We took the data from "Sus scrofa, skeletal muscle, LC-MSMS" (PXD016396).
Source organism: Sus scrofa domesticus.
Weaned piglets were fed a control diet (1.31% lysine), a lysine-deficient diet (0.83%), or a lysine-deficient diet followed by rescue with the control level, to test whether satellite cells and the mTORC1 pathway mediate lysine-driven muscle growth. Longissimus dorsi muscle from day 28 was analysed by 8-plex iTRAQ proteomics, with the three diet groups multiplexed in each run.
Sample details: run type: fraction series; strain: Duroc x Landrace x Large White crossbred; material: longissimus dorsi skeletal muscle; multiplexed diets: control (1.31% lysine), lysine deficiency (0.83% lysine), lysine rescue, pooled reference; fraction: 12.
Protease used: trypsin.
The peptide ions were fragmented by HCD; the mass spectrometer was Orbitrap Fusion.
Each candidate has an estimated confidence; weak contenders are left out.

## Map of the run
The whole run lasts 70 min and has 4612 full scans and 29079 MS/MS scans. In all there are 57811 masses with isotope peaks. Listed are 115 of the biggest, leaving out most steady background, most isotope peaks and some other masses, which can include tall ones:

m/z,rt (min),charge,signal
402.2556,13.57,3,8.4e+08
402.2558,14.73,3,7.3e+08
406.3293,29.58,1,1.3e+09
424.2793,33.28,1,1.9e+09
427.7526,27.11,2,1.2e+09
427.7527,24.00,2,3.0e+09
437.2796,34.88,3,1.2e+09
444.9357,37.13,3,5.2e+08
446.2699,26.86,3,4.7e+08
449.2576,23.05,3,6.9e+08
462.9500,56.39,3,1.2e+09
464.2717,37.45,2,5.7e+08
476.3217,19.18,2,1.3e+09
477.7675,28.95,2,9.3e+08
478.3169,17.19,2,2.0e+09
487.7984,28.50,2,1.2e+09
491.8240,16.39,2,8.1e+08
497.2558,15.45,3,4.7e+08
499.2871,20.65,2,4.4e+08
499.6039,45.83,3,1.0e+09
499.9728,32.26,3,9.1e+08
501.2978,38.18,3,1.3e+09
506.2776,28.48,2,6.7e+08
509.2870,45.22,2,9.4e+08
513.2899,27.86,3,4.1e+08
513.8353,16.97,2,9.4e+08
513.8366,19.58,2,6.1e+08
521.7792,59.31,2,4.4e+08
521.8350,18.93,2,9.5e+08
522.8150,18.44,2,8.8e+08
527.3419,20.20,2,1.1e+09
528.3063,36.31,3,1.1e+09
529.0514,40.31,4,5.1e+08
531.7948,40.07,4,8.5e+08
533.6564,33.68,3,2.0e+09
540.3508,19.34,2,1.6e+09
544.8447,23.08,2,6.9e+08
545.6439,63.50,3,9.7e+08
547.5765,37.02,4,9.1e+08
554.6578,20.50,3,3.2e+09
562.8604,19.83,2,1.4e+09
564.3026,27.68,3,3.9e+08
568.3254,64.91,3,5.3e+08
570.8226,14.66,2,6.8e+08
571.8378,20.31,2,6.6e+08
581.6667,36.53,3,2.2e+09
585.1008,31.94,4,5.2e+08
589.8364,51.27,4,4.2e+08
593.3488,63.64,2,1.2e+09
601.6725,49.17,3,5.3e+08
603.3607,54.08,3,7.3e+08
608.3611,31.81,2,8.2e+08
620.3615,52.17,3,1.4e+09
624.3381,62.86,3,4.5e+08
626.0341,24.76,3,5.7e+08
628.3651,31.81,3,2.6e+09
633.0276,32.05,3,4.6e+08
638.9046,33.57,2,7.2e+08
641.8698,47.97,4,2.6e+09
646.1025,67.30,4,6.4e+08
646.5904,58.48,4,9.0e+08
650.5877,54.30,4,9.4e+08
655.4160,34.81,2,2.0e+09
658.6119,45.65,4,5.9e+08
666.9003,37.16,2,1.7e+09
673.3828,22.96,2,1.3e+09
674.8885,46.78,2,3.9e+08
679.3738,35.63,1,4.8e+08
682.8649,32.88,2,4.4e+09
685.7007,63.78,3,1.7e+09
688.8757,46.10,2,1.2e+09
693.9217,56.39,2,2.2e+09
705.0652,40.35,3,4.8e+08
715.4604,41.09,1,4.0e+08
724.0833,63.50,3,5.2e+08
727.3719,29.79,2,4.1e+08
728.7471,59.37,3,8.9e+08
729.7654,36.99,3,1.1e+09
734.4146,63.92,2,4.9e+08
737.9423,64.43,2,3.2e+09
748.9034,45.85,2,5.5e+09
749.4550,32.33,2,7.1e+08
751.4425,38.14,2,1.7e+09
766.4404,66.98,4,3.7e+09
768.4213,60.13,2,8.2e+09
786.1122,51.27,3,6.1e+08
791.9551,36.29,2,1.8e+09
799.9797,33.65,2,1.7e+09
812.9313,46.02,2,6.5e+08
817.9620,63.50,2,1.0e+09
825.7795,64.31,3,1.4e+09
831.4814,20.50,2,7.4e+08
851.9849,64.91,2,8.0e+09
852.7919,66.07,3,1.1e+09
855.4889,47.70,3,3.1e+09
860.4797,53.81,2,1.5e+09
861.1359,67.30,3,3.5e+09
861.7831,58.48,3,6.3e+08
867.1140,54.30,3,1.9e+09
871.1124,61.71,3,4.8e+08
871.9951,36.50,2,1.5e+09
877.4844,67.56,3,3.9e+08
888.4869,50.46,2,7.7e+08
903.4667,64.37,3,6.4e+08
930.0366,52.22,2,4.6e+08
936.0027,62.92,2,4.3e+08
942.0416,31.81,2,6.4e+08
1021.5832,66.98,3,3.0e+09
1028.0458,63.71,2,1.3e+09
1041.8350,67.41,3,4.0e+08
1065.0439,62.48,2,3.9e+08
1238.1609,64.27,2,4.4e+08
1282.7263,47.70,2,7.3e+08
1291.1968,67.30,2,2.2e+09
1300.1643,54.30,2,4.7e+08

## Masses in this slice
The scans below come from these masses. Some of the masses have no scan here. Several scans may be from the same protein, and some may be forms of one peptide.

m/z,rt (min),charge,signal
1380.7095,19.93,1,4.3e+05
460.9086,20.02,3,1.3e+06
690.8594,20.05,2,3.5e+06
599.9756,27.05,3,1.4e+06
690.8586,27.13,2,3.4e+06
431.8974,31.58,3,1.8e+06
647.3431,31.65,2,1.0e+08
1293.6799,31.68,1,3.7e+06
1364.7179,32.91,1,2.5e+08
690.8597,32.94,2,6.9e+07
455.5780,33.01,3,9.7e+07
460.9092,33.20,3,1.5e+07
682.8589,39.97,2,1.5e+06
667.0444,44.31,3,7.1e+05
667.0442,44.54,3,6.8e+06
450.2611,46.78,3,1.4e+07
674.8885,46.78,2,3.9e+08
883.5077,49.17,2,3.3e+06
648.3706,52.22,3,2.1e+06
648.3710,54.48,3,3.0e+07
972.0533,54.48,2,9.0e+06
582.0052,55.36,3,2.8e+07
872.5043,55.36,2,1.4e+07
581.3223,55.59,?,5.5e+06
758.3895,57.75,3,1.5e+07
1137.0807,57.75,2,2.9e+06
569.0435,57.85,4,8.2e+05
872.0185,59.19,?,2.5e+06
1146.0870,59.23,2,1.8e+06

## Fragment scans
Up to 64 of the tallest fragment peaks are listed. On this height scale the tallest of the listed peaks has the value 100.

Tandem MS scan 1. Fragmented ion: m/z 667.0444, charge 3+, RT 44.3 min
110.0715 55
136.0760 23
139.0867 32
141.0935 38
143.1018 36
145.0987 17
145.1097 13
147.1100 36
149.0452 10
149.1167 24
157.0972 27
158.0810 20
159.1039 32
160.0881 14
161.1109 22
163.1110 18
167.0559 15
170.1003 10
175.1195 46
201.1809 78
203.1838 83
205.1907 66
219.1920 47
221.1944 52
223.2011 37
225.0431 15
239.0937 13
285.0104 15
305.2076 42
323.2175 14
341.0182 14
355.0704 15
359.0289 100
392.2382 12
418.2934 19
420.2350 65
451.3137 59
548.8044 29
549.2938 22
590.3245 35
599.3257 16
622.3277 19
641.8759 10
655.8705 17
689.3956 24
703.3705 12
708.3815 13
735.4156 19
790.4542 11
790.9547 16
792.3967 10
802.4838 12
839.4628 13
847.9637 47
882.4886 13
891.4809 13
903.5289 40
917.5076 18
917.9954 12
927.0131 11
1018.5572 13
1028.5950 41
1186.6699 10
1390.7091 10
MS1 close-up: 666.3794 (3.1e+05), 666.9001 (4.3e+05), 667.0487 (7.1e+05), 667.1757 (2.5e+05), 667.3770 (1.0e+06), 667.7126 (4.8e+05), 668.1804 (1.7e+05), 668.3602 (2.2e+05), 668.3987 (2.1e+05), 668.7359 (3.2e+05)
Interpretation: [+304.2054]-DEK[+304.2054]DTLVSQLSR (confident)
From: Myosin-1 (MYH1, Q9TV61)
Ions assigned: [(175.1195, "y1"), (392.2382, "a1"), (420.2350, "b1"), (548.8044, "b4++"), (590.3245, "y5"), (599.3257, "b5++"), (655.8705, "b6++"), (689.3956, "y6"), (790.4542, "y11++"), (790.9547, "y11++ iso1"), (802.4838, "y7"), (903.5289, "y8"), (1018.5572, "y9")]

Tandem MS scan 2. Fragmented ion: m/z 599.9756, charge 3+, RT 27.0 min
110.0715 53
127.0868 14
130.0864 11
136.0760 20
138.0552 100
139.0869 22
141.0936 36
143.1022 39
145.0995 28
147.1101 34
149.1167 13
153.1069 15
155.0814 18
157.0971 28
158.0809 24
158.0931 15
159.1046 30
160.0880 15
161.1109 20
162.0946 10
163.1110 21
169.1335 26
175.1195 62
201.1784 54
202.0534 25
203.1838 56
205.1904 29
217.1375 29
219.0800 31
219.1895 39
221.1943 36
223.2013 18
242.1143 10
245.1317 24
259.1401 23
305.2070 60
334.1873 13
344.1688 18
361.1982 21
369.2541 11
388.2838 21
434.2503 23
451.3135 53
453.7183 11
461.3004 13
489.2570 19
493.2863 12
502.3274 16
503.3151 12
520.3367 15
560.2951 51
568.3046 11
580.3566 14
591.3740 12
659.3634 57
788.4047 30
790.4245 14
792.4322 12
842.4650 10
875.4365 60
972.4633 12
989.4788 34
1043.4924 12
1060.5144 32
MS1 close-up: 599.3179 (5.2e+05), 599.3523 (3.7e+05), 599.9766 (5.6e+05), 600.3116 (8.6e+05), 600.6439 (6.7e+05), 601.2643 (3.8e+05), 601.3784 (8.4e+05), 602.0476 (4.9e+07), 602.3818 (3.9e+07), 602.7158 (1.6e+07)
Interpretation: AM[+15.9949]SK[+304.2054]ANSEVAQWR (confident)
From: Myosin-1 (MYH1, Q9TV61) (or a close relative)
Ions assigned: [(155.0814, "b2-CH4SO"), (158.0931, "y1-NH3"), (175.1195, "y1"), (219.0800, "b2"), (242.1143, "b3-CH4SO"), (245.1317, "y3++"), (344.1688, "y2-NH3"), (361.1982, "y2"), (489.2570, "y3"), (560.2951, "y4"), (591.3740, "internal SK[+304.2054]A"), (659.3634, "y5"), (788.4047, "y6"), (790.4245, "y11++"), (875.4365, "y7"), (989.4788, "y8"), (1043.4924, "y9-NH3"), (1060.5144, "y9")]

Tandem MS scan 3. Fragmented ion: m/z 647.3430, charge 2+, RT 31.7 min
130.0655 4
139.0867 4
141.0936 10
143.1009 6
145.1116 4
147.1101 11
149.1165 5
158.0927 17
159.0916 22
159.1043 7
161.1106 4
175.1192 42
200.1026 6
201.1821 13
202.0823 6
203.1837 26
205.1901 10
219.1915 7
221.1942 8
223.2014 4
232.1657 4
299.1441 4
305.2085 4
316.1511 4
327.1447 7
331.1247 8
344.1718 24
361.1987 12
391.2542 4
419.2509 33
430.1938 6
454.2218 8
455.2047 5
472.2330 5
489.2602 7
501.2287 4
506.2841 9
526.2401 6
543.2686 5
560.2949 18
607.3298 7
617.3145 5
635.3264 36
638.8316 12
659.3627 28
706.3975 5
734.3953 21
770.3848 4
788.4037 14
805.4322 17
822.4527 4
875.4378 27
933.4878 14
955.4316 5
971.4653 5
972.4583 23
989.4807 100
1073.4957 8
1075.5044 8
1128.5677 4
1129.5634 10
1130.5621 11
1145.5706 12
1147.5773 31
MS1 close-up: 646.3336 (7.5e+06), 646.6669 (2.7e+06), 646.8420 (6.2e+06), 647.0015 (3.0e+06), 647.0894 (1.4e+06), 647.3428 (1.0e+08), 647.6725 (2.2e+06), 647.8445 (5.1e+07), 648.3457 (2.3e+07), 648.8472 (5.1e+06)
Relative to scan 2, the neutral mass is about 504.23 Da lighter. The peaks in common include scan 2's y1, y2, y3, y4, y5, y6 and y7.
Interpretation: [+304.2054]-NSEVAQWR (confident)
From: Myosin-1 (MYH1, Q9TV61) (or a close relative)
Ions assigned: [(158.0927, "y1-NH3"), (159.0916, "Imm-W"), (175.1192, "y1"), (200.1026, "internal AQ"), (316.1511, "internal SEV"), (344.1718, "y2-NH3"), (361.1987, "y2"), (391.2542, "a1"), (419.2509, "b1"), (472.2330, "y3-NH3"), (489.2602, "y3"), (506.2841, "b2"), (543.2686, "y4-NH3"), (560.2949, "y4"), (607.3298, "a3"), (617.3145, "b3-H2O"), (635.3264, "b3"), (638.8316, "p-NH3++"), (659.3627, "y5"), (706.3975, "a4"), (734.3953, "b4"), (770.3848, "y6-H2O"), (788.4037, "y6"), (805.4322, "b5"), (875.4378, "y7"), (933.4878, "b6")]

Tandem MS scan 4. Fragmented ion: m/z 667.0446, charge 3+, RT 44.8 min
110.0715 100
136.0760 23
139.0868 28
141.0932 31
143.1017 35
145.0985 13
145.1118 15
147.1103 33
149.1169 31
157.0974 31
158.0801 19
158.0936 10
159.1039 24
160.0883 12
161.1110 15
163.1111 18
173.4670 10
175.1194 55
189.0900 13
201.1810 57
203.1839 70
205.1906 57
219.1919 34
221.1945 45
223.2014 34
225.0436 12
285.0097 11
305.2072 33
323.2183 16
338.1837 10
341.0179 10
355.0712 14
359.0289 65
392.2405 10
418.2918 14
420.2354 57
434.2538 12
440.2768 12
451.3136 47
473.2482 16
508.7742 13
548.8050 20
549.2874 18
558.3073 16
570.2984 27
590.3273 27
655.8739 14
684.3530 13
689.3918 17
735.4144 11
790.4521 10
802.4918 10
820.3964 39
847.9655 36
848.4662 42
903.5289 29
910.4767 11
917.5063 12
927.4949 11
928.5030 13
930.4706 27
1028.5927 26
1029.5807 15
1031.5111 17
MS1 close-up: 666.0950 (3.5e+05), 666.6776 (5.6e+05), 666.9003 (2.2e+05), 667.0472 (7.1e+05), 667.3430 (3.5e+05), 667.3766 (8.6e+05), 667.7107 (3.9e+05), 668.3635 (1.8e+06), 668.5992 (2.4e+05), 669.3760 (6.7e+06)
The same precursor as scan 1. The peaks in common include scan 1's b4++, b6++, y1, y5, y6, y7, y8 and y11++.
Interpretation: [+304.2054]-DEK[+304.2054]DTLVSQLSR (confident)
From: Myosin-1 (MYH1, Q9TV61)
Ions assigned: [(158.0936, "y1-NH3"), (175.1194, "y1"), (392.2405, "a1"), (420.2354, "b1"), (548.8050, "b4++"), (549.2874, "b2"), (590.3273, "y5"), (655.8739, "b6++"), (689.3918, "y6"), (790.4521, "y11++"), (802.4918, "y7"), (903.5289, "y8")]

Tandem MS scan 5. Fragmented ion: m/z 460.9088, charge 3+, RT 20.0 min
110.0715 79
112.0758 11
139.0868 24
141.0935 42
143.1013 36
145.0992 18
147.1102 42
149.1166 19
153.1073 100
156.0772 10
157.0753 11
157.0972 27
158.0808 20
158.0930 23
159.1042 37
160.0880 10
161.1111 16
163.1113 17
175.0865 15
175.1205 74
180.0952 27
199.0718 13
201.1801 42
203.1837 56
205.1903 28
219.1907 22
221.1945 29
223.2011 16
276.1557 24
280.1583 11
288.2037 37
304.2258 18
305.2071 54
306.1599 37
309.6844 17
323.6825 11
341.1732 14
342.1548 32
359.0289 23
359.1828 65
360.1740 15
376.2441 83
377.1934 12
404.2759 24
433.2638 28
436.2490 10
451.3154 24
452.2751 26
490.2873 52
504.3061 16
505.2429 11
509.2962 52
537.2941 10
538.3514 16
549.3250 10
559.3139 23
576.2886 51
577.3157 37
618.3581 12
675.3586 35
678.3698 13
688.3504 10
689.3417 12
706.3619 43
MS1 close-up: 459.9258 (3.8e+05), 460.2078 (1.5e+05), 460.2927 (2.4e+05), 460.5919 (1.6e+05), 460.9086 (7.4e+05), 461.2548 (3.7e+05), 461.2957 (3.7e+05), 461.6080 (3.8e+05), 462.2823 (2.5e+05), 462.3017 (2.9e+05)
Interpretation: [+304.2054]-ANSEVAQW[+15.9949]R (probable)
From: Myosin-1 (MYH1, Q9TV61) (or a close relative)
Ions assigned: [(158.0930, "y1-NH3"), (175.1205, "y1"), (359.1828, "y2-H2O"), (376.2441, "b1"), (377.1934, "y2"), (490.2873, "b2"), (505.2429, "y3"), (549.3250, "a3"), (559.3139, "b3-H2O"), (576.2886, "y4"), (577.3157, "b3"), (675.3586, "y5"), (678.3698, "a4"), (688.3504, "b4-H2O"), (689.3417, "b4-NH3"), (706.3619, "b4")]

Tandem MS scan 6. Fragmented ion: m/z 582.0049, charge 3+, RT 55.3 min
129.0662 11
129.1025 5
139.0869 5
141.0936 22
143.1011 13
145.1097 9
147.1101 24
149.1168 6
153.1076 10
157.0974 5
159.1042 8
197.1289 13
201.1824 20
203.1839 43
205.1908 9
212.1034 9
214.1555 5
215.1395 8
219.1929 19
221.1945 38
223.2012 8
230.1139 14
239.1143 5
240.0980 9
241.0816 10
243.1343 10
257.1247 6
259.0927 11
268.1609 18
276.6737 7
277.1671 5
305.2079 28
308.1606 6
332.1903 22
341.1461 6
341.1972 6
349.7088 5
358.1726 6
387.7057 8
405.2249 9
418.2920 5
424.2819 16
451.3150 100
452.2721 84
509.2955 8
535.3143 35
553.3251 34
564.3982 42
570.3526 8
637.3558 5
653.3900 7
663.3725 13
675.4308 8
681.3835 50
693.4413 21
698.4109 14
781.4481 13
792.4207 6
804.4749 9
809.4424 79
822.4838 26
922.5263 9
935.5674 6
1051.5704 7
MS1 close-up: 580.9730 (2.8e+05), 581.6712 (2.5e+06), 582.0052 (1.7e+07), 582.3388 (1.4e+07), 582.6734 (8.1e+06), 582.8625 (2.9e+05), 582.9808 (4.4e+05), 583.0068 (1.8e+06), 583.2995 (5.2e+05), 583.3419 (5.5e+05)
Interpretation: [+304.2054]-FTQQIEELK[+304.2054] (confident)
From: Myosin-1 (MYH1, Q9TV61) (or a close relative)
Ions assigned: [(212.1034, "internal TQ-H2O"), (215.1395, "internal IE-CO"), (230.1139, "internal TQ"), (241.0816, "internal EE-H2O"), (243.1343, "internal IE"), (257.1247, "internal QQ"), (259.0927, "internal EE"), (358.1726, "internal TQQ"), (424.2819, "a1"), (451.3150, "y1"), (535.3143, "b2-H2O"), (553.3251, "b2"), (564.3982, "y2"), (653.3900, "a3"), (663.3725, "b3-H2O"), (675.4308, "y3-H2O"), (681.3835, "b3"), (693.4413, "y3"), (781.4481, "a4"), (792.4207, "b4-NH3"), (804.4749, "y4-H2O"), (809.4424, "b4"), (822.4838, "y4"), (922.5263, "b5"), (935.5674, "y5"), (1051.5704, "b6")]

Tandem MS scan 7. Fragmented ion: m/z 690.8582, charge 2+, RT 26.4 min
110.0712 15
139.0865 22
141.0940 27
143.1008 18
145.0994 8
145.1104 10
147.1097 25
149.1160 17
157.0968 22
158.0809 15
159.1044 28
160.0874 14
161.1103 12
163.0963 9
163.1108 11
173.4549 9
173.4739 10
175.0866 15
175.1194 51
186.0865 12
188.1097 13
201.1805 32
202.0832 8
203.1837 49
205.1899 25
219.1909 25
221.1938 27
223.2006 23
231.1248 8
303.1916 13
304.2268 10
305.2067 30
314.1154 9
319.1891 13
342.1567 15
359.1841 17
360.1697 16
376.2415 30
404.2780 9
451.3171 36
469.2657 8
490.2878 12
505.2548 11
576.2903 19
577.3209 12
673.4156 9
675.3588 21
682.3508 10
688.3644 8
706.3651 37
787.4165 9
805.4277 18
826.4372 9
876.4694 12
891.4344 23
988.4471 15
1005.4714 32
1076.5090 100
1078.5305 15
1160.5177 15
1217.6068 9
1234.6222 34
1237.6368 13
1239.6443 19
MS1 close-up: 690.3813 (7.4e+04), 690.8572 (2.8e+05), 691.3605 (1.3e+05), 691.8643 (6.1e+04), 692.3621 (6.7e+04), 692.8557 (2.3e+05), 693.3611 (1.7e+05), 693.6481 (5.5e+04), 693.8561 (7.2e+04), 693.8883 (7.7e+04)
The same neutral mass as scan 5, in a different charge state, but 6 min later. Shared peaks include that scan's b2, b3, b4, y1, y3, y4 and y5.
Interpretation: [+304.2054]-ANSEVAQW[+15.9949]R (likely)
From: Myosin-1 (MYH1, Q9TV61) (or a close relative), if the peptide is right
Ions assigned: [(175.1194, "y1"), (359.1841, "y2-H2O"), (360.1697, "y2-NH3"), (490.2878, "b2"), (505.2548, "y3"), (576.2903, "y4"), (577.3209, "b3"), (675.3588, "y5"), (682.3508, "p-NH3++"), (688.3644, "b4-H2O"), (706.3651, "b4"), (787.4165, "b5-H2O"), (805.4277, "b5"), (876.4694, "b6"), (891.4344, "y7"), (988.4471, "y8-NH3"), (1005.4714, "y8")]

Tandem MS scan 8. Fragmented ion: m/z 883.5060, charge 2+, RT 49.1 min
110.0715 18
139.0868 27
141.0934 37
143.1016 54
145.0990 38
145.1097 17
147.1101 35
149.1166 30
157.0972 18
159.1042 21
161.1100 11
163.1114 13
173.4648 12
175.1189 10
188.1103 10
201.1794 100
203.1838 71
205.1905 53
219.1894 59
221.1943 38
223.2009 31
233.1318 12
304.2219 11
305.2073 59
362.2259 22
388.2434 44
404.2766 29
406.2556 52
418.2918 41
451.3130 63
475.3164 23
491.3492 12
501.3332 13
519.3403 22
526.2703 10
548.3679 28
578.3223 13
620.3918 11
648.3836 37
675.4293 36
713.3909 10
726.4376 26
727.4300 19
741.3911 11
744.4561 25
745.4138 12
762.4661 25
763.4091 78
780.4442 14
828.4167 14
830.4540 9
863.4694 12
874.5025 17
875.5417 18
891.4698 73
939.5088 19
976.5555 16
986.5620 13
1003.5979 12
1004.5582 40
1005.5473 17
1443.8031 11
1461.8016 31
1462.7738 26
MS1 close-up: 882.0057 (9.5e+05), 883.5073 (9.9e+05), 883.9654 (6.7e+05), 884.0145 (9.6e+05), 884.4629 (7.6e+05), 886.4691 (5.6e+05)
Interpretation: [+304.2054]-TLEDQLSE[-18.0106]LK[+304.2054] (likely); alternatively [+304.2054]-TLEDQLS[-18.0106]ELK[+304.2054] (unlikely)
Same sequence; the site is what is uncertain.
From: Myosin-1 (MYH1, Q9TV61) (or a close relative)
Ions assigned, taking the likeliest candidate: [(406.2556, "b1"), (451.3130, "y1"), (491.3492, "a2"), (501.3332, "b2-H2O"), (519.3403, "b2"), (620.3918, "a3"), (648.3836, "b3"), (675.4293, "y3"), (744.4561, "y4-H2O"), (745.4138, "b4-H2O"), (762.4661, "y4"), (763.4091, "b4"), (863.4694, "a5"), (874.5025, "p-H2O++"), (875.5417, "y5"), (891.4698, "b5"), (976.5555, "a6"), (986.5620, "b6-H2O"), (1003.5979, "y6"), (1004.5582, "b6")]

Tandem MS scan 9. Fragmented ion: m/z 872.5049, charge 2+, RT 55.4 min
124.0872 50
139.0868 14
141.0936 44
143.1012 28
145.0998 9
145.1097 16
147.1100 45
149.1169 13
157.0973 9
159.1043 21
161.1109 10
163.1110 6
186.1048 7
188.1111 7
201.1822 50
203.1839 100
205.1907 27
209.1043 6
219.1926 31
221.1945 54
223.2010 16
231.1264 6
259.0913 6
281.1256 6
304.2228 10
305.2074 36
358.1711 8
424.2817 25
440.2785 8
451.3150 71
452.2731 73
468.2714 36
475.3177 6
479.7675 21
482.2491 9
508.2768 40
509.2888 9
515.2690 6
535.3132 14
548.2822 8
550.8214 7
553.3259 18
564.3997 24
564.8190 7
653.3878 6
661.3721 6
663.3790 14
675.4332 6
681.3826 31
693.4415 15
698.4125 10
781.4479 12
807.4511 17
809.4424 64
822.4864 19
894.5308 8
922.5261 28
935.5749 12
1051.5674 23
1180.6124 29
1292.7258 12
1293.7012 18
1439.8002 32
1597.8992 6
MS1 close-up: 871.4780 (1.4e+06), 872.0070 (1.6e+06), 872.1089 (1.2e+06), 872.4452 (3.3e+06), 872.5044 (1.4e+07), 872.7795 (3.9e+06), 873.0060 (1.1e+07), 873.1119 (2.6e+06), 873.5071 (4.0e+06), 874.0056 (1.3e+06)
The same neutral mass as scan 6, at another charge and at about the same time. Recurring here: that scan's b4, b5, b6, y1, y2, y3, y4 and y5.
Interpretation: [+304.2054]-FTQQIEELK[+304.2054] (confident)
From: Myosin-1 (MYH1, Q9TV61) (or a close relative)
Ions assigned: [(358.1711, "internal TQQ"), (424.2817, "a1"), (451.3150, "y1"), (452.2731, "b1"), (535.3132, "b2-H2O"), (553.3259, "b2"), (564.3997, "y2"), (653.3878, "a3"), (663.3790, "b3-H2O"), (675.4332, "y3-H2O"), (681.3826, "b3"), (693.4415, "y3"), (781.4479, "a4"), (809.4424, "b4"), (822.4864, "y4"), (894.5308, "a5"), (922.5261, "b5"), (935.5749, "y5"), (1051.5674, "b6"), (1180.6124, "b7"), (1292.7258, "y8"), (1293.7012, "b8")]

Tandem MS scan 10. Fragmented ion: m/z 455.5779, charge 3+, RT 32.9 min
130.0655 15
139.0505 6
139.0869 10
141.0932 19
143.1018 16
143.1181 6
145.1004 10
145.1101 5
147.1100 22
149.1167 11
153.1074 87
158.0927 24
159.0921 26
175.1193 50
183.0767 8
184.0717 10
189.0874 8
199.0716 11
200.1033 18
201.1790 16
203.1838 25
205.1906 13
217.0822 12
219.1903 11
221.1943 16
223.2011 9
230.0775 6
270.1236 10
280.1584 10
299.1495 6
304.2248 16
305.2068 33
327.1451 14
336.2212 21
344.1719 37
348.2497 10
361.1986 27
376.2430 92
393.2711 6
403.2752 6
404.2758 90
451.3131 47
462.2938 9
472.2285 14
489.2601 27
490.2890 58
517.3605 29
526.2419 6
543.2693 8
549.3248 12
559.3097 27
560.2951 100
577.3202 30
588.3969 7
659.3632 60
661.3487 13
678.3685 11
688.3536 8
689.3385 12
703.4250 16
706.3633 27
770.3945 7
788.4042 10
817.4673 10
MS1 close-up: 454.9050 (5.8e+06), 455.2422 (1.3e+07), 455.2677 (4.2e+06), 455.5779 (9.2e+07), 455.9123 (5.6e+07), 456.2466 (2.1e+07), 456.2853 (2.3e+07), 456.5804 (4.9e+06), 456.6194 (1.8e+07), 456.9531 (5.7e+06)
Compared with scan 5, the neutral mass is about 15.99 Da lighter. Recurring here: scan 5's b1, b2, b3, b4 and y1. Shifted by that mass: scan 5's y2 to 361.1986, y3 to 489.2601, y4 to 560.2951, y5 to 659.3632.
Interpretation: [+304.2054]-ANSEVAQWR (confident)
From: Myosin-1 (MYH1, Q9TV61) (or a close relative)
Ions assigned: [(158.0927, "y1-NH3"), (159.0921, "Imm-W"), (175.1193, "y1"), (189.0874, "internal SE-CO"), (199.0716, "internal SE-H2O"), (200.1033, "internal AQ"), (217.0822, "internal SE"), (344.1719, "y2-NH3"), (348.2497, "a1"), (361.1986, "y2"), (376.2430, "b1"), (462.2938, "a2"), (472.2285, "y3-NH3"), (489.2601, "y3"), (490.2890, "b2"), (543.2693, "y4-NH3"), (549.3248, "a3"), (559.3097, "b3-H2O"), (560.2951, "y4"), (577.3202, "b3"), (659.3632, "y5"), (678.3685, "a4"), (688.3536, "b4-H2O"), (689.3385, "b4-NH3"), (706.3633, "b4"), (770.3945, "y6-H2O"), (788.4042, "y6")]

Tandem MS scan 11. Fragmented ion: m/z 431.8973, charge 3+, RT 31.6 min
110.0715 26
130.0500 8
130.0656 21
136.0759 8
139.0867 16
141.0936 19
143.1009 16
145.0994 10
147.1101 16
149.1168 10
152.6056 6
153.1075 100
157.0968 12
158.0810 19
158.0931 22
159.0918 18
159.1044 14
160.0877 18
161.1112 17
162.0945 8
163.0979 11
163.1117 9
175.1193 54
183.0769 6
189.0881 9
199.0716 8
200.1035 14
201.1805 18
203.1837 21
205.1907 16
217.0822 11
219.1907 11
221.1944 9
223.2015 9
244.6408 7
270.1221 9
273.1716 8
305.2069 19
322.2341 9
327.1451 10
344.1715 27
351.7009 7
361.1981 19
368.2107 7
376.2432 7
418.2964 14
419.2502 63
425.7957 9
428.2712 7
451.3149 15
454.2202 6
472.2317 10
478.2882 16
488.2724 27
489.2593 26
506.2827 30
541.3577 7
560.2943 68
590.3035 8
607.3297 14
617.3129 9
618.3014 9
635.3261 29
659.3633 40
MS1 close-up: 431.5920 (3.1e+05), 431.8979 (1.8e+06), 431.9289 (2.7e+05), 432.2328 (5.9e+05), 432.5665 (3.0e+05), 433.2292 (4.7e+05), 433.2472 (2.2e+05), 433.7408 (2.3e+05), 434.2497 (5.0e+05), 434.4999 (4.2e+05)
Same neutral mass as scan 3, in a different charge state and at about the same time. Recurring here: scan 3's b1, b2, b3, y1, y2, y3, y4 and y5.
Interpretation: [+304.2054]-NSEVAQWR (confident)
From: Myosin-1 (MYH1, Q9TV61) (or a close relative)
Ions assigned: [(158.0931, "y1-NH3"), (159.0918, "Imm-W"), (175.1193, "y1"), (189.0881, "internal SE-CO"), (199.0716, "internal SE-H2O"), (200.1035, "internal AQ"), (217.0822, "internal SE"), (344.1715, "y2-NH3"), (361.1981, "y2"), (419.2502, "b1"), (472.2317, "y3-NH3"), (478.2882, "a2"), (488.2724, "b2-H2O"), (489.2593, "y3"), (506.2827, "b2"), (560.2943, "y4"), (607.3297, "a3"), (617.3129, "b3-H2O"), (618.3014, "b3-NH3"), (635.3261, "b3"), (659.3633, "y5")]

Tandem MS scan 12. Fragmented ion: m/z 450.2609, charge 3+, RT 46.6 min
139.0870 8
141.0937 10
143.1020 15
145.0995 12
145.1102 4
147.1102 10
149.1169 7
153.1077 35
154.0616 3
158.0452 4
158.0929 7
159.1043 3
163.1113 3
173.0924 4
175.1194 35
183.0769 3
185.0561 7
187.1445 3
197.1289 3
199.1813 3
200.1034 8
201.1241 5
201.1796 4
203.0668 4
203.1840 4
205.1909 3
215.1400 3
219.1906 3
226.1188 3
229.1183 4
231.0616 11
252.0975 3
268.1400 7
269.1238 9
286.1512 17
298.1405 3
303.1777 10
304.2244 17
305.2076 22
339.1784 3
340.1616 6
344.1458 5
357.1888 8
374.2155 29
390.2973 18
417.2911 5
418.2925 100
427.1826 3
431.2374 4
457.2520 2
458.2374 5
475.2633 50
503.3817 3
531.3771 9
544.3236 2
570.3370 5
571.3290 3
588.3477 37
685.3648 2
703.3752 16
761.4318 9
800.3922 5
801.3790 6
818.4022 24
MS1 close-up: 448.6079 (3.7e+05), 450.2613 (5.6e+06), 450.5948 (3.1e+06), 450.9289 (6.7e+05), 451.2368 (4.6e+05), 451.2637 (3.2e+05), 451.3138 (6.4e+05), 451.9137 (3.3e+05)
Interpretation: [+304.2054]-LIN[+0.9840]DLTAQR (confident)
From: Myosin-1 (MYH1, Q9TV61) (or a close relative)
Ions assigned: [(158.0929, "y1-NH3"), (173.0924, "internal TA"), (175.1194, "y1"), (187.1445, "internal LT-CO"), (197.1289, "internal LT-H2O"), (200.1034, "internal AQ"), (201.1241, "internal IN[+0.9840]-CO"), (203.0668, "internal N[+0.9840]D-CO"), (215.1400, "internal LT"), (229.1183, "internal IN[+0.9840]"), (231.0616, "internal N[+0.9840]D"), (286.1512, "y2-NH3"), (303.1777, "y2"), (344.1458, "internal IN[+0.9840]D"), (357.1888, "y3-NH3"), (374.2155, "y3"), (457.2520, "y4-H2O"), (458.2374, "y4-NH3"), (475.2633, "y4"), (503.3817, "a2"), (531.3771, "b2"), (570.3370, "y5-H2O"), (588.3477, "y5"), (685.3648, "y6-H2O"), (703.3752, "y6"), (761.4318, "b4"), (800.3922, "y7-H2O"), (801.3790, "y7-NH3"), (818.4022, "y7")]

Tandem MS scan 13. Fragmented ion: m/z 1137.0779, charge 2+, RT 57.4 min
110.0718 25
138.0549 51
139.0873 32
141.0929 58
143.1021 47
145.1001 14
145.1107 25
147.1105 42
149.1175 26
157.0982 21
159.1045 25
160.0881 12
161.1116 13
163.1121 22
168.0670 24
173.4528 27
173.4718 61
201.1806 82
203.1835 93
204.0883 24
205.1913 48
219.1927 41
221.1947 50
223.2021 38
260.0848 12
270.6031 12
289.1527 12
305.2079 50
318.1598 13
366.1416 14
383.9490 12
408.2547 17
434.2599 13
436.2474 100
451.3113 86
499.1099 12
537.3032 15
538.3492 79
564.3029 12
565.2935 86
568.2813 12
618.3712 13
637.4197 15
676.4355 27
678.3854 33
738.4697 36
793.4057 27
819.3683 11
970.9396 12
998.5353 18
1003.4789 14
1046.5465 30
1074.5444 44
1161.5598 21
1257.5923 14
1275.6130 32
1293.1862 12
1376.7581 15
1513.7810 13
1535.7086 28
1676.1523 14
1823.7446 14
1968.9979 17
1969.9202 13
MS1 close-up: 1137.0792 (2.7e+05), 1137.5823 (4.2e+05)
Interpretation: [+304.2054]-MEIDD[-18.0106]LASNMETVSK[+304.2054] (probable)
From: Myosin-1 (MYH1, Q9TV61) (or a close relative)
Ions assigned: [(408.2547, "a1"), (436.2474, "b1"), (451.3113, "y1"), (537.3032, "a2"), (538.3492, "y2"), (565.2935, "b2"), (637.4197, "y3"), (678.3854, "b3"), (738.4697, "y4"), (793.4057, "b4"), (998.5353, "y6"), (1046.5465, "a7"), (1074.5444, "b7"), (1161.5598, "b8"), (1257.5923, "b9-H2O"), (1275.6130, "b9"), (1535.7086, "b11")]

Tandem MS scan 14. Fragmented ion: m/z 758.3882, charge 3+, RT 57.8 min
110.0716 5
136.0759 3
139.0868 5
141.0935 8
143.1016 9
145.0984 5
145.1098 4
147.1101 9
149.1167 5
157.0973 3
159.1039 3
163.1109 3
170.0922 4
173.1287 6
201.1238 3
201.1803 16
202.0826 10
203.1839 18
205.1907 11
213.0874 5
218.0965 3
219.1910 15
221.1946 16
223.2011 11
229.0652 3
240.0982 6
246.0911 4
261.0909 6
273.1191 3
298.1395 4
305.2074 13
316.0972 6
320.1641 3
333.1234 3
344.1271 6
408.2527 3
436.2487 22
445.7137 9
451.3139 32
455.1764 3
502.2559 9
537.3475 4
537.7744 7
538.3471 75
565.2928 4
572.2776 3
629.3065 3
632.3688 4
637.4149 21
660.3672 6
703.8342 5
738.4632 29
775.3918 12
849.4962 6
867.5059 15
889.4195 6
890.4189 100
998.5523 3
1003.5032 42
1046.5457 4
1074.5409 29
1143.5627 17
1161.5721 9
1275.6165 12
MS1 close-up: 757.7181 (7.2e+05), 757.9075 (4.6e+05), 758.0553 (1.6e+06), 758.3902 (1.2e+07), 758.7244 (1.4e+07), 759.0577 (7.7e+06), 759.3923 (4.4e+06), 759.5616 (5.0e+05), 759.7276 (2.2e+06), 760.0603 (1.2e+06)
Interpretation: [+304.2054]-ME[-18.0106]IDDLASNMETVSK[+304.2054] (unlikely); alternatively [+304.2054]-MEID[-18.0106]DLASNMETVSK[+304.2054] (unlikely)
Same sequence; the site is what is uncertain.
From: Myosin-1 (MYH1, Q9TV61) (or a close relative), if the peptide is right
Ions assigned, taking the likeliest candidate: [(173.1287, "internal TV-CO"), (201.1238, "internal TV"), (202.0826, "internal SN"), (218.0965, "internal NM-CO"), (246.0911, "internal NM"), (261.0909, "internal ME"), (273.1191, "internal ASN"), (333.1234, "internal SNM"), (408.2527, "a1"), (436.2487, "b1"), (451.3139, "y1"), (455.1764, "internal E[-18.0106]IDD"), (538.3471, "y2"), (632.3688, "a3"), (637.4149, "y3"), (660.3672, "b3"), (738.4632, "y4"), (775.3918, "b4"), (849.4962, "y5-H2O"), (867.5059, "y5"), (890.4189, "b5"), (998.5523, "y6"), (1003.5032, "b6"), (1046.5457, "a7"), (1074.5409, "b7"), (1143.5627, "b8-H2O"), (1161.5721, "b8"), (1275.6165, "b9")]

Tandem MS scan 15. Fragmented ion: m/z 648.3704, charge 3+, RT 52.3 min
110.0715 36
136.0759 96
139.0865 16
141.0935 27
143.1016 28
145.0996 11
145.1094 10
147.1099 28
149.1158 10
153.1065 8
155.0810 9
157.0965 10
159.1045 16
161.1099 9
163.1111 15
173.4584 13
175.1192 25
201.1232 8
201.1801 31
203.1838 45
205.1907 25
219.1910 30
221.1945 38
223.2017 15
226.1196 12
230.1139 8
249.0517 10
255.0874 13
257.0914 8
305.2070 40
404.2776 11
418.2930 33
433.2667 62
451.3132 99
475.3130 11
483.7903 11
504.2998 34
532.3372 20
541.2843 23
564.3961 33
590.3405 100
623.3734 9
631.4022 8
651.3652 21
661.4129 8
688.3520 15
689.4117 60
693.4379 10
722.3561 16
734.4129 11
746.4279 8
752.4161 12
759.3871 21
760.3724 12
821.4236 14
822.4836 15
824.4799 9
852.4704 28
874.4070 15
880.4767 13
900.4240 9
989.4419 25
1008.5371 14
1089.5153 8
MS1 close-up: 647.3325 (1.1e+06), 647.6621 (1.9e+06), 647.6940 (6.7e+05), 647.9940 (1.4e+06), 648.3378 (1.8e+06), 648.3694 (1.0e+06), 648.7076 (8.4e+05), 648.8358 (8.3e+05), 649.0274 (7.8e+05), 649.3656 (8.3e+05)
Compared with scan 9, this peptide measures about 199.09 Da heavier. The peaks in common include that scan's y1, y2, y3 and y4. Moved by the same mass: that scan's b1 to 651.3652 (b3 here), b2 to 752.4161 (b4 here), b3 to 880.4767 (b5 here), b4 to 1008.5371 (b6 here).
Interpretation: [+304.2054]-QAFTQQIEELK[+304.2054] (confident)
From: Myosin-1 (MYH1, Q9TV61) (or a close relative)
Ions assigned: [(305.2070, "intact tag"), (433.2667, "b1"), (451.3132, "y1"), (504.2998, "b2"), (564.3961, "y2"), (623.3734, "a3"), (651.3652, "b3"), (693.4379, "y3"), (734.4129, "b4-H2O"), (752.4161, "b4"), (822.4836, "y4"), (880.4767, "b5"), (1008.5371, "b6")]

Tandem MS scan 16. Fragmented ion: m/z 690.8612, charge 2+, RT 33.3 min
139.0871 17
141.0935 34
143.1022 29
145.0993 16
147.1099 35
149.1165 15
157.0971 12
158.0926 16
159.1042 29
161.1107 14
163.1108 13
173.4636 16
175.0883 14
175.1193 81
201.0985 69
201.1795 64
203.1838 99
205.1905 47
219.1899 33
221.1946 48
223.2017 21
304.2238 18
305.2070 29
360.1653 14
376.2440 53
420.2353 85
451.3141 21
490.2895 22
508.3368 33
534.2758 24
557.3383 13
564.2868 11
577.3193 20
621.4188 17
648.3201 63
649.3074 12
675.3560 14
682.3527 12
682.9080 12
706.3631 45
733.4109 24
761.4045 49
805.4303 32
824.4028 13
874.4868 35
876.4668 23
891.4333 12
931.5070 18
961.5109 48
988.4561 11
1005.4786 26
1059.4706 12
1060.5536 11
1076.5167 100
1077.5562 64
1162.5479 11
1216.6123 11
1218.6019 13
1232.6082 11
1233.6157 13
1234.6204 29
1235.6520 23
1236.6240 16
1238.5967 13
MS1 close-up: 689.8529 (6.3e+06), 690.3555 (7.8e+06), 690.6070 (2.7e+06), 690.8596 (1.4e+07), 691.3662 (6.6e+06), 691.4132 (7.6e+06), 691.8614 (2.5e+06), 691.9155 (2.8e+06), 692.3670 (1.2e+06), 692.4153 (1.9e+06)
Same neutral mass as scan 5, at another charge, but 13 min later. The peaks in common include that scan's b1, b2, b3, b4, y1 and y5.
Interpretation: [+304.2054]-ANSEVAQW[+15.9949]R (likely)
From: Myosin-1 (MYH1, Q9TV61) (or a close relative), if the peptide is right
Ions assigned: [(158.0926, "y1-NH3"), (175.1193, "y1"), (360.1653, "y2-NH3"), (376.2440, "b1"), (490.2895, "b2"), (577.3193, "b3"), (675.3560, "y5"), (682.3527, "p-NH3++"), (706.3631, "b4"), (805.4303, "b5"), (876.4668, "b6"), (891.4333, "y7"), (988.4561, "y8-NH3"), (1005.4786, "y8")]

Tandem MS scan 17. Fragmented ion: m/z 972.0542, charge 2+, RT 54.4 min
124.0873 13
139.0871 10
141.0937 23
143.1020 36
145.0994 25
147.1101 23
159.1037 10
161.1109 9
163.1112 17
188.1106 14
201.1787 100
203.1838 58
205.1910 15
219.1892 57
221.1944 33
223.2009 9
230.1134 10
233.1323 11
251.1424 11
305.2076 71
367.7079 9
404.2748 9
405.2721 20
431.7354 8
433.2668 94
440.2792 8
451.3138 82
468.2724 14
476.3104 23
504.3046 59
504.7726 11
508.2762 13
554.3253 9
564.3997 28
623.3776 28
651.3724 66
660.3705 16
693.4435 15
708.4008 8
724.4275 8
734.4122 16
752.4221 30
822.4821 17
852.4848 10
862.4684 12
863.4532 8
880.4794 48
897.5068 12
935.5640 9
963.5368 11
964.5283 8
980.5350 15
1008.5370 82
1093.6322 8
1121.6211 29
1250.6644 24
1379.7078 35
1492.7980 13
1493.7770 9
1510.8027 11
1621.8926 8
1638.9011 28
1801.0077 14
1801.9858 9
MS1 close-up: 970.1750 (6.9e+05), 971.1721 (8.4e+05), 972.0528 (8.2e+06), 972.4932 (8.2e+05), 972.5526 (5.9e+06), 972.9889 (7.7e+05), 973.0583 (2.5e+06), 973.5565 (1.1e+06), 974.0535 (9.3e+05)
Same neutral mass as scan 15, in a different charge state, but 2 min later. Shared peaks include that scan's b3, b4, b5, b6, y1, y2, y3 and y4.
Interpretation: [+304.2054]-QAFTQQIEELK[+304.2054] (confident)
From: Myosin-1 (MYH1, Q9TV61) (or a close relative)
Ions assigned: [(230.1134, "internal TQ"), (405.2721, "a1"), (433.2668, "b1"), (451.3138, "y1"), (476.3104, "a2"), (504.3046, "b2"), (564.3997, "y2"), (623.3776, "a3"), (651.3724, "b3"), (693.4435, "y3"), (724.4275, "a4"), (734.4122, "b4-H2O"), (752.4221, "b4"), (822.4821, "y4"), (852.4848, "a5"), (862.4684, "b5-H2O"), (863.4532, "b5-NH3"), (880.4794, "b5"), (935.5640, "y5"), (963.5368, "p-NH3++"), (1008.5370, "b6"), (1093.6322, "a7"), (1121.6211, "b7"), (1250.6644, "b8"), (1379.7078, "b9"), (1492.7980, "b10")]

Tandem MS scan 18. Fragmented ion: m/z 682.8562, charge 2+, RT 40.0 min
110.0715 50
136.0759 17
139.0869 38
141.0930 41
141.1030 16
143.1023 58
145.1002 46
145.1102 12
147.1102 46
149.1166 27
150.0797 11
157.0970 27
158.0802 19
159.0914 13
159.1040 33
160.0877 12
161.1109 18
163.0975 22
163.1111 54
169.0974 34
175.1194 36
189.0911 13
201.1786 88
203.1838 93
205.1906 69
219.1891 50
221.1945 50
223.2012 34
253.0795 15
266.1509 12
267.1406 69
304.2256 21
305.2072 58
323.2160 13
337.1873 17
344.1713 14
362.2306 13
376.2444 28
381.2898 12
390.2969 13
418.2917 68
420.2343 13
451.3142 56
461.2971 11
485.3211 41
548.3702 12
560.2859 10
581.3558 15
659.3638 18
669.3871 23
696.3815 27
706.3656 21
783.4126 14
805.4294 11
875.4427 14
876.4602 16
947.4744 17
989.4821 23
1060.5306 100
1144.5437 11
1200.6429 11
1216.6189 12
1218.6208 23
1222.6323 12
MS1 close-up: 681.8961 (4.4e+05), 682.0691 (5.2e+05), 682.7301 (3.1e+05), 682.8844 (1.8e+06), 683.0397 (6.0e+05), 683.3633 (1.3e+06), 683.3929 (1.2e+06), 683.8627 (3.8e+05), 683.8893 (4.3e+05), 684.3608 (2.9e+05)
Same neutral mass as scan 10, at another charge, but 7 min later. Shared peaks include scan 10's b1, b4, y1, y4 and y5.
Interpretation: [+304.2054]-ANSEVAQWR (probable)
From: Myosin-1 (MYH1, Q9TV61) (or a close relative)
Ions assigned: [(159.0914, "Imm-W"), (175.1194, "y1"), (344.1713, "y2-NH3"), (376.2444, "b1"), (560.2859, "y4"), (659.3638, "y5"), (706.3656, "b4"), (805.4294, "b5"), (875.4427, "y7"), (876.4602, "b6"), (989.4821, "y8")]

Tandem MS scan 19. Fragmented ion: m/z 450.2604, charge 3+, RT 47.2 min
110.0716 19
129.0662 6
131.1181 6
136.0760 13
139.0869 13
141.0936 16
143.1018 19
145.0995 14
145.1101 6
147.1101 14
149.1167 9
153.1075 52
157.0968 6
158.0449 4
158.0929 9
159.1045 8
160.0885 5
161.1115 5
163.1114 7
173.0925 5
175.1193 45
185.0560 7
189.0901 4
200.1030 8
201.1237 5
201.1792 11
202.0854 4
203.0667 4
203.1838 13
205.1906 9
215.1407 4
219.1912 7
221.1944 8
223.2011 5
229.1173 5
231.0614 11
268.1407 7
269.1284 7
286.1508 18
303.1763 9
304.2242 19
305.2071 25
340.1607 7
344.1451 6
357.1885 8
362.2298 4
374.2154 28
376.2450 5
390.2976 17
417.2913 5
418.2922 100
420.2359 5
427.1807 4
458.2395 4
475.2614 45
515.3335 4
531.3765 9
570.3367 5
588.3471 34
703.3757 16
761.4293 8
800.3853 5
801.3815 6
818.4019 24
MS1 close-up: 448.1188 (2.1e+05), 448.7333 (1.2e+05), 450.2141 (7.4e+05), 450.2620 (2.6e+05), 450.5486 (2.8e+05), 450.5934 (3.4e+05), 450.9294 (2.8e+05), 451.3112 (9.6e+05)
Same precursor as scan 12. The peaks in common include that scan's b4, y1, y2, y3, y4, y5, y6 and y7.
Interpretation: [+304.2054]-LIN[+0.9840]DLTAQR (confident)
From: Myosin-1 (MYH1, Q9TV61) (or a close relative)
Ions assigned: [(158.0929, "y1-NH3"), (173.0925, "internal TA"), (175.1193, "y1"), (200.1030, "internal AQ"), (201.1237, "internal IN[+0.9840]-CO"), (203.0667, "internal N[+0.9840]D-CO"), (215.1407, "internal LT"), (229.1173, "internal IN[+0.9840]"), (231.0614, "internal N[+0.9840]D"), (286.1508, "y2-NH3"), (303.1763, "y2"), (344.1451, "internal IN[+0.9840]D"), (357.1885, "y3-NH3"), (374.2154, "y3"), (390.2976, "a1"), (418.2922, "b1"), (458.2395, "y4-NH3"), (475.2614, "y4"), (531.3765, "b2"), (570.3367, "y5-H2O"), (588.3471, "y5"), (703.3757, "y6"), (761.4293, "b4"), (800.3853, "y7-H2O"), (801.3815, "y7-NH3"), (818.4019, "y7")]

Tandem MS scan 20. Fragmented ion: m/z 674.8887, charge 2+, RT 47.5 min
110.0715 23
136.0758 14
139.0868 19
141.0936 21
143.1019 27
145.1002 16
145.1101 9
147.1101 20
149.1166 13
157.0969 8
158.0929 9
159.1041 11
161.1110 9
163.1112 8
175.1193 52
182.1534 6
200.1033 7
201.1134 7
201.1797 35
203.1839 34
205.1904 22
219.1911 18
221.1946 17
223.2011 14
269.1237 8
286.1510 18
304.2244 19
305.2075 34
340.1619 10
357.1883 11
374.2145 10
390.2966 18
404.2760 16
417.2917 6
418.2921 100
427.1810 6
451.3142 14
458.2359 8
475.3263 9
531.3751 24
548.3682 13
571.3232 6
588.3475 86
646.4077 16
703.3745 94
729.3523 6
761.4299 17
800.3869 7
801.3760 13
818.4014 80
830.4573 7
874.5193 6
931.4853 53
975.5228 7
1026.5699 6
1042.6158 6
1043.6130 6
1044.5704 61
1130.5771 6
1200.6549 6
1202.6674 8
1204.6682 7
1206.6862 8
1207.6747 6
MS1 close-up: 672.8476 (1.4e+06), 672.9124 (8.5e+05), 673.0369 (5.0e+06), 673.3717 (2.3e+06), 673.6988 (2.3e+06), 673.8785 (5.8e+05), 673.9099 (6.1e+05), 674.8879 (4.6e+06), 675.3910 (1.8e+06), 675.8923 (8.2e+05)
The same neutral mass as scan 12, in a different charge state. The peaks in common include that scan's b4, y1, y3, y5, y6 and y7.
Interpretation: [+304.2054]-LIN[+0.9840]DLTAQR (confident)
From: Myosin-1 (MYH1, Q9TV61) (or a close relative)
Ions assigned: [(158.0929, "y1-NH3"), (175.1193, "y1"), (200.1033, "internal AQ"), (286.1510, "y2-NH3"), (357.1883, "y3-NH3"), (374.2145, "y3"), (458.2359, "y4-NH3"), (571.3232, "y5-NH3"), (588.3475, "y5"), (646.4077, "b3"), (703.3745, "y6"), (761.4299, "b4"), (800.3869, "y7-H2O"), (801.3760, "y7-NH3"), (818.4014, "y7"), (874.5193, "b5"), (931.4853, "y8")]

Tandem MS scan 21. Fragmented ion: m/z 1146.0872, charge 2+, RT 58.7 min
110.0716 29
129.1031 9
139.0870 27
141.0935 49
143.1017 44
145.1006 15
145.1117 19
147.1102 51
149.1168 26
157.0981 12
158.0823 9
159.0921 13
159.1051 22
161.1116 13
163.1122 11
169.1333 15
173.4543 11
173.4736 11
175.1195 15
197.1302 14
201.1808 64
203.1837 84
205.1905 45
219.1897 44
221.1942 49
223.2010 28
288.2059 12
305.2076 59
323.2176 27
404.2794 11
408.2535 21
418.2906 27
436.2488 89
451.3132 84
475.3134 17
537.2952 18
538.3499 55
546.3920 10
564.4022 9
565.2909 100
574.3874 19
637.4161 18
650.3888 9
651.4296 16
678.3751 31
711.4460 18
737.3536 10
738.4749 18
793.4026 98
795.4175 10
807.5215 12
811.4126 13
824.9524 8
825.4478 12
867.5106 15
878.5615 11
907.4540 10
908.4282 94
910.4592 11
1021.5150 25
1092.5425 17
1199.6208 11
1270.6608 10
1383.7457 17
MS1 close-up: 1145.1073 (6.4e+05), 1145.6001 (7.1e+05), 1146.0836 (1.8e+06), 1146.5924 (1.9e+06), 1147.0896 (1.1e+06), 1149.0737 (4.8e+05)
Relative to scan 13, this peptide measures about 18.02 Da heavier. The peaks in common include scan 13's b1, b2, b3, b4, y1, y2, y3 and y4. Moved by the same mass: that scan's b7 to 1092.5425.
Interpretation: [+304.2054]-MEIDDLASNMETVSK[+304.2054] (confident)
From: Myosin-1 (MYH1, Q9TV61) (or a close relative)
Ions assigned: [(408.2535, "a1"), (436.2488, "b1"), (451.3132, "y1"), (537.2952, "a2"), (538.3499, "y2"), (565.2909, "b2"), (637.4161, "y3"), (650.3888, "a3"), (678.3751, "b3"), (738.4749, "y4"), (793.4026, "b4"), (867.5106, "y5"), (908.4282, "b5"), (1021.5150, "b6"), (1092.5425, "b7"), (1199.6208, "y8"), (1270.6608, "y9"), (1383.7457, "y10")]

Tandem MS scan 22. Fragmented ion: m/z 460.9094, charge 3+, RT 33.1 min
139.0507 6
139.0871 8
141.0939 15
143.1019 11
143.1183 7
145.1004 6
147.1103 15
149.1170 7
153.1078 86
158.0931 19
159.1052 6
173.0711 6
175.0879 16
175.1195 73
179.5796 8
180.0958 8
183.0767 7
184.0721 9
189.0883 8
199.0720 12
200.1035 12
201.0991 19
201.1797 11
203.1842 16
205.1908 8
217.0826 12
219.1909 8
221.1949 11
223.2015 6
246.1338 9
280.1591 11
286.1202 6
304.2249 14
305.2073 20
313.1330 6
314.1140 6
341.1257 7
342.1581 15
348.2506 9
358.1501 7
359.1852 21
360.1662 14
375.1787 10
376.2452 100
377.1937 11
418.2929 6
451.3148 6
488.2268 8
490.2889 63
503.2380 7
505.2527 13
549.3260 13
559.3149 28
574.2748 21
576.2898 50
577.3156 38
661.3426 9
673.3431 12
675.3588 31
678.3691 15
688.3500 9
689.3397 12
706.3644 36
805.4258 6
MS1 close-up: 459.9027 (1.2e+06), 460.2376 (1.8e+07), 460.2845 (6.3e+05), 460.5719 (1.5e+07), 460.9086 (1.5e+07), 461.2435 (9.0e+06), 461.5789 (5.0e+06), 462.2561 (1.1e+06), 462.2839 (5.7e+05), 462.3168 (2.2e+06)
The same precursor as scan 5, but 13 min later. Shared peaks include that scan's b2, b3, b4, y1, y2, y3, y4 and y5.
Interpretation: [+304.2054]-ANSEVAQW[+15.9949]R (probable)
From: Myosin-1 (MYH1, Q9TV61) (or a close relative)
Ions assigned: [(158.0931, "y1-NH3"), (175.1195, "y1"), (189.0883, "internal SE-CO"), (199.0720, "internal SE-H2O"), (200.1035, "internal AQ"), (217.0826, "internal SE"), (348.2506, "a1"), (360.1662, "y2-NH3"), (376.2452, "b1"), (377.1937, "y2"), (488.2268, "y3-NH3"), (490.2889, "b2"), (503.2380, "y8++"), (505.2527, "y3"), (549.3260, "a3"), (559.3149, "b3-H2O"), (576.2898, "y4"), (577.3156, "b3"), (675.3588, "y5"), (678.3691, "a4"), (688.3500, "b4-H2O"), (689.3397, "b4-NH3"), (706.3644, "b4"), (805.4258, "b5")]

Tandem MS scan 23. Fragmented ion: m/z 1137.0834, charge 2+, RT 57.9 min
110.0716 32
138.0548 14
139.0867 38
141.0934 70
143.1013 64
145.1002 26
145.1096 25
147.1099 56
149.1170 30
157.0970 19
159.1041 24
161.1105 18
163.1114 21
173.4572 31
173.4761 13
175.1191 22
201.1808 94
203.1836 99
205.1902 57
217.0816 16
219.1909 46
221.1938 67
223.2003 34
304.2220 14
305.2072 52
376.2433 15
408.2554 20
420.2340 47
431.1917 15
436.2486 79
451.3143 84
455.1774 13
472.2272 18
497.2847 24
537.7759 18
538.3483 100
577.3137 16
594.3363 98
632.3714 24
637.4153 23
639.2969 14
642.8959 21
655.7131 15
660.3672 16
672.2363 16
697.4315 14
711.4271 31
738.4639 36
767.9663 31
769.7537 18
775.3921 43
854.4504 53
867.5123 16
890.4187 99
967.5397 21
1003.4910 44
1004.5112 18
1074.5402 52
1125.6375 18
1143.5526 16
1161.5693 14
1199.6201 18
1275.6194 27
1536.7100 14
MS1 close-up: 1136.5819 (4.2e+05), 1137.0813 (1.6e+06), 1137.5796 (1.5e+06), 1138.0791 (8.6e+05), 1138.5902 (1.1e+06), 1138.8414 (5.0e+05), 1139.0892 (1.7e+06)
The same precursor as scan 13. A modification may sit on another residue here, which would move the fragments between the two sites. The peaks in common include that scan's b1, b7, b8, b9, y1, y2, y3 and y4.
Interpretation: [+304.2054]-ME[-18.0106]IDDLASNMETVSK[+304.2054] (probable)
From: Myosin-1 (MYH1, Q9TV61) (or a close relative)
Ions assigned: [(408.2554, "a1"), (436.2486, "b1"), (451.3143, "y1"), (455.1774, "internal E[-18.0106]IDD"), (538.3483, "y2"), (632.3714, "a3"), (637.4153, "y3"), (660.3672, "b3"), (738.4639, "y4"), (775.3921, "b4"), (867.5123, "y5"), (890.4187, "b5"), (1074.5402, "b7"), (1143.5526, "b8-H2O"), (1161.5693, "b8"), (1199.6201, "y8"), (1275.6194, "b9")]

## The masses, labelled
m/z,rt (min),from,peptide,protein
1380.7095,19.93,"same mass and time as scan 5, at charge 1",[+304.2054]-ANSEVAQW[+15.9949]R,MYH1 (or a close relative)
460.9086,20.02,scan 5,[+304.2054]-ANSEVAQW[+15.9949]R,MYH1 (or a close relative)
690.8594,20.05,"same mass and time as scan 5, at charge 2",[+304.2054]-ANSEVAQW[+15.9949]R,MYH1 (or a close relative)
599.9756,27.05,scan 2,AM[+15.9949]SK[+304.2054]ANSEVAQWR,MYH1 (or a close relative)
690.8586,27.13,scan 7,[+304.2054]-ANSEVAQW[+15.9949]R (uncertain),"MYH1 (or a close relative), if the peptide is right"
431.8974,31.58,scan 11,[+304.2054]-NSEVAQWR,MYH1 (or a close relative)
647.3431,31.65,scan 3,[+304.2054]-NSEVAQWR,MYH1 (or a close relative)
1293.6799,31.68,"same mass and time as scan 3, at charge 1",[+304.2054]-NSEVAQWR,MYH1 (or a close relative)
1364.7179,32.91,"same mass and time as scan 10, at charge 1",[+304.2054]-ANSEVAQWR,MYH1 (or a close relative)
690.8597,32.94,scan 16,[+304.2054]-ANSEVAQW[+15.9949]R (uncertain),"MYH1 (or a close relative), if the peptide is right"
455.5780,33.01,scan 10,[+304.2054]-ANSEVAQWR,MYH1 (or a close relative)
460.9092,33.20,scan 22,[+304.2054]-ANSEVAQW[+15.9949]R,MYH1 (or a close relative)
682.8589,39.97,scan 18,[+304.2054]-ANSEVAQWR,MYH1 (or a close relative)
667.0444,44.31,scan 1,[+304.2054]-DEK[+304.2054]DTLVSQLSR,MYH1
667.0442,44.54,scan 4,[+304.2054]-DEK[+304.2054]DTLVSQLSR,MYH1
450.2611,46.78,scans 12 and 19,[+304.2054]-LIN[+0.9840]DLTAQR,MYH1 (or a close relative)
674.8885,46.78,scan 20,[+304.2054]-LIN[+0.9840]DLTAQR,MYH1 (or a close relative)
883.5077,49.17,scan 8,[+304.2054]-TLEDQLSE[-18.0106]LK[+304.2054] (site uncertain),MYH1 (or a close relative)
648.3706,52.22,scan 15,[+304.2054]-QAFTQQIEELK[+304.2054],MYH1 (or a close relative)
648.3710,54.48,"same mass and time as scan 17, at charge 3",[+304.2054]-QAFTQQIEELK[+304.2054],MYH1 (or a close relative)
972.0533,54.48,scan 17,[+304.2054]-QAFTQQIEELK[+304.2054],MYH1 (or a close relative)
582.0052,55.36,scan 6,[+304.2054]-FTQQIEELK[+304.2054],MYH1 (or a close relative)
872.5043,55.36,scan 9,[+304.2054]-FTQQIEELK[+304.2054],MYH1 (or a close relative)
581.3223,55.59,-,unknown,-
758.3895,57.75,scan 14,[+304.2054]-ME[-18.0106]IDDLASNMETVSK[+304.2054] (only a guess),"MYH1 (or a close relative), if the peptide is right"
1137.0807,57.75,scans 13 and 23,[+304.2054]-ME[-18.0106]IDDLASNMETVSK[+304.2054],MYH1 (or a close relative)
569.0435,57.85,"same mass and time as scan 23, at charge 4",[+304.2054]-ME[-18.0106]IDDLASNMETVSK[+304.2054],MYH1 (or a close relative)
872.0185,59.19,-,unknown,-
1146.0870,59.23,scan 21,[+304.2054]-MEIDDLASNMETVSK[+304.2054],MYH1 (or a close relative)

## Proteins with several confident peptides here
- Scans 1, 2, 3, 4, 5, 6, 8, 9, 10, 11, 12, 13, 15, 17, 18, 19, 20, 21, 22 and 23: 9 peptides of Myosin-1 (MYH1, Q9TV61). These scans cover residues 1230-1244, 1255-1264, 1273-1281, 1296-1307, 1310-1320 and 1364-1376 of its 1939 residues. 8 of the peptides could also come from a close relative. Scans 7, 14 and 16 may belong here too.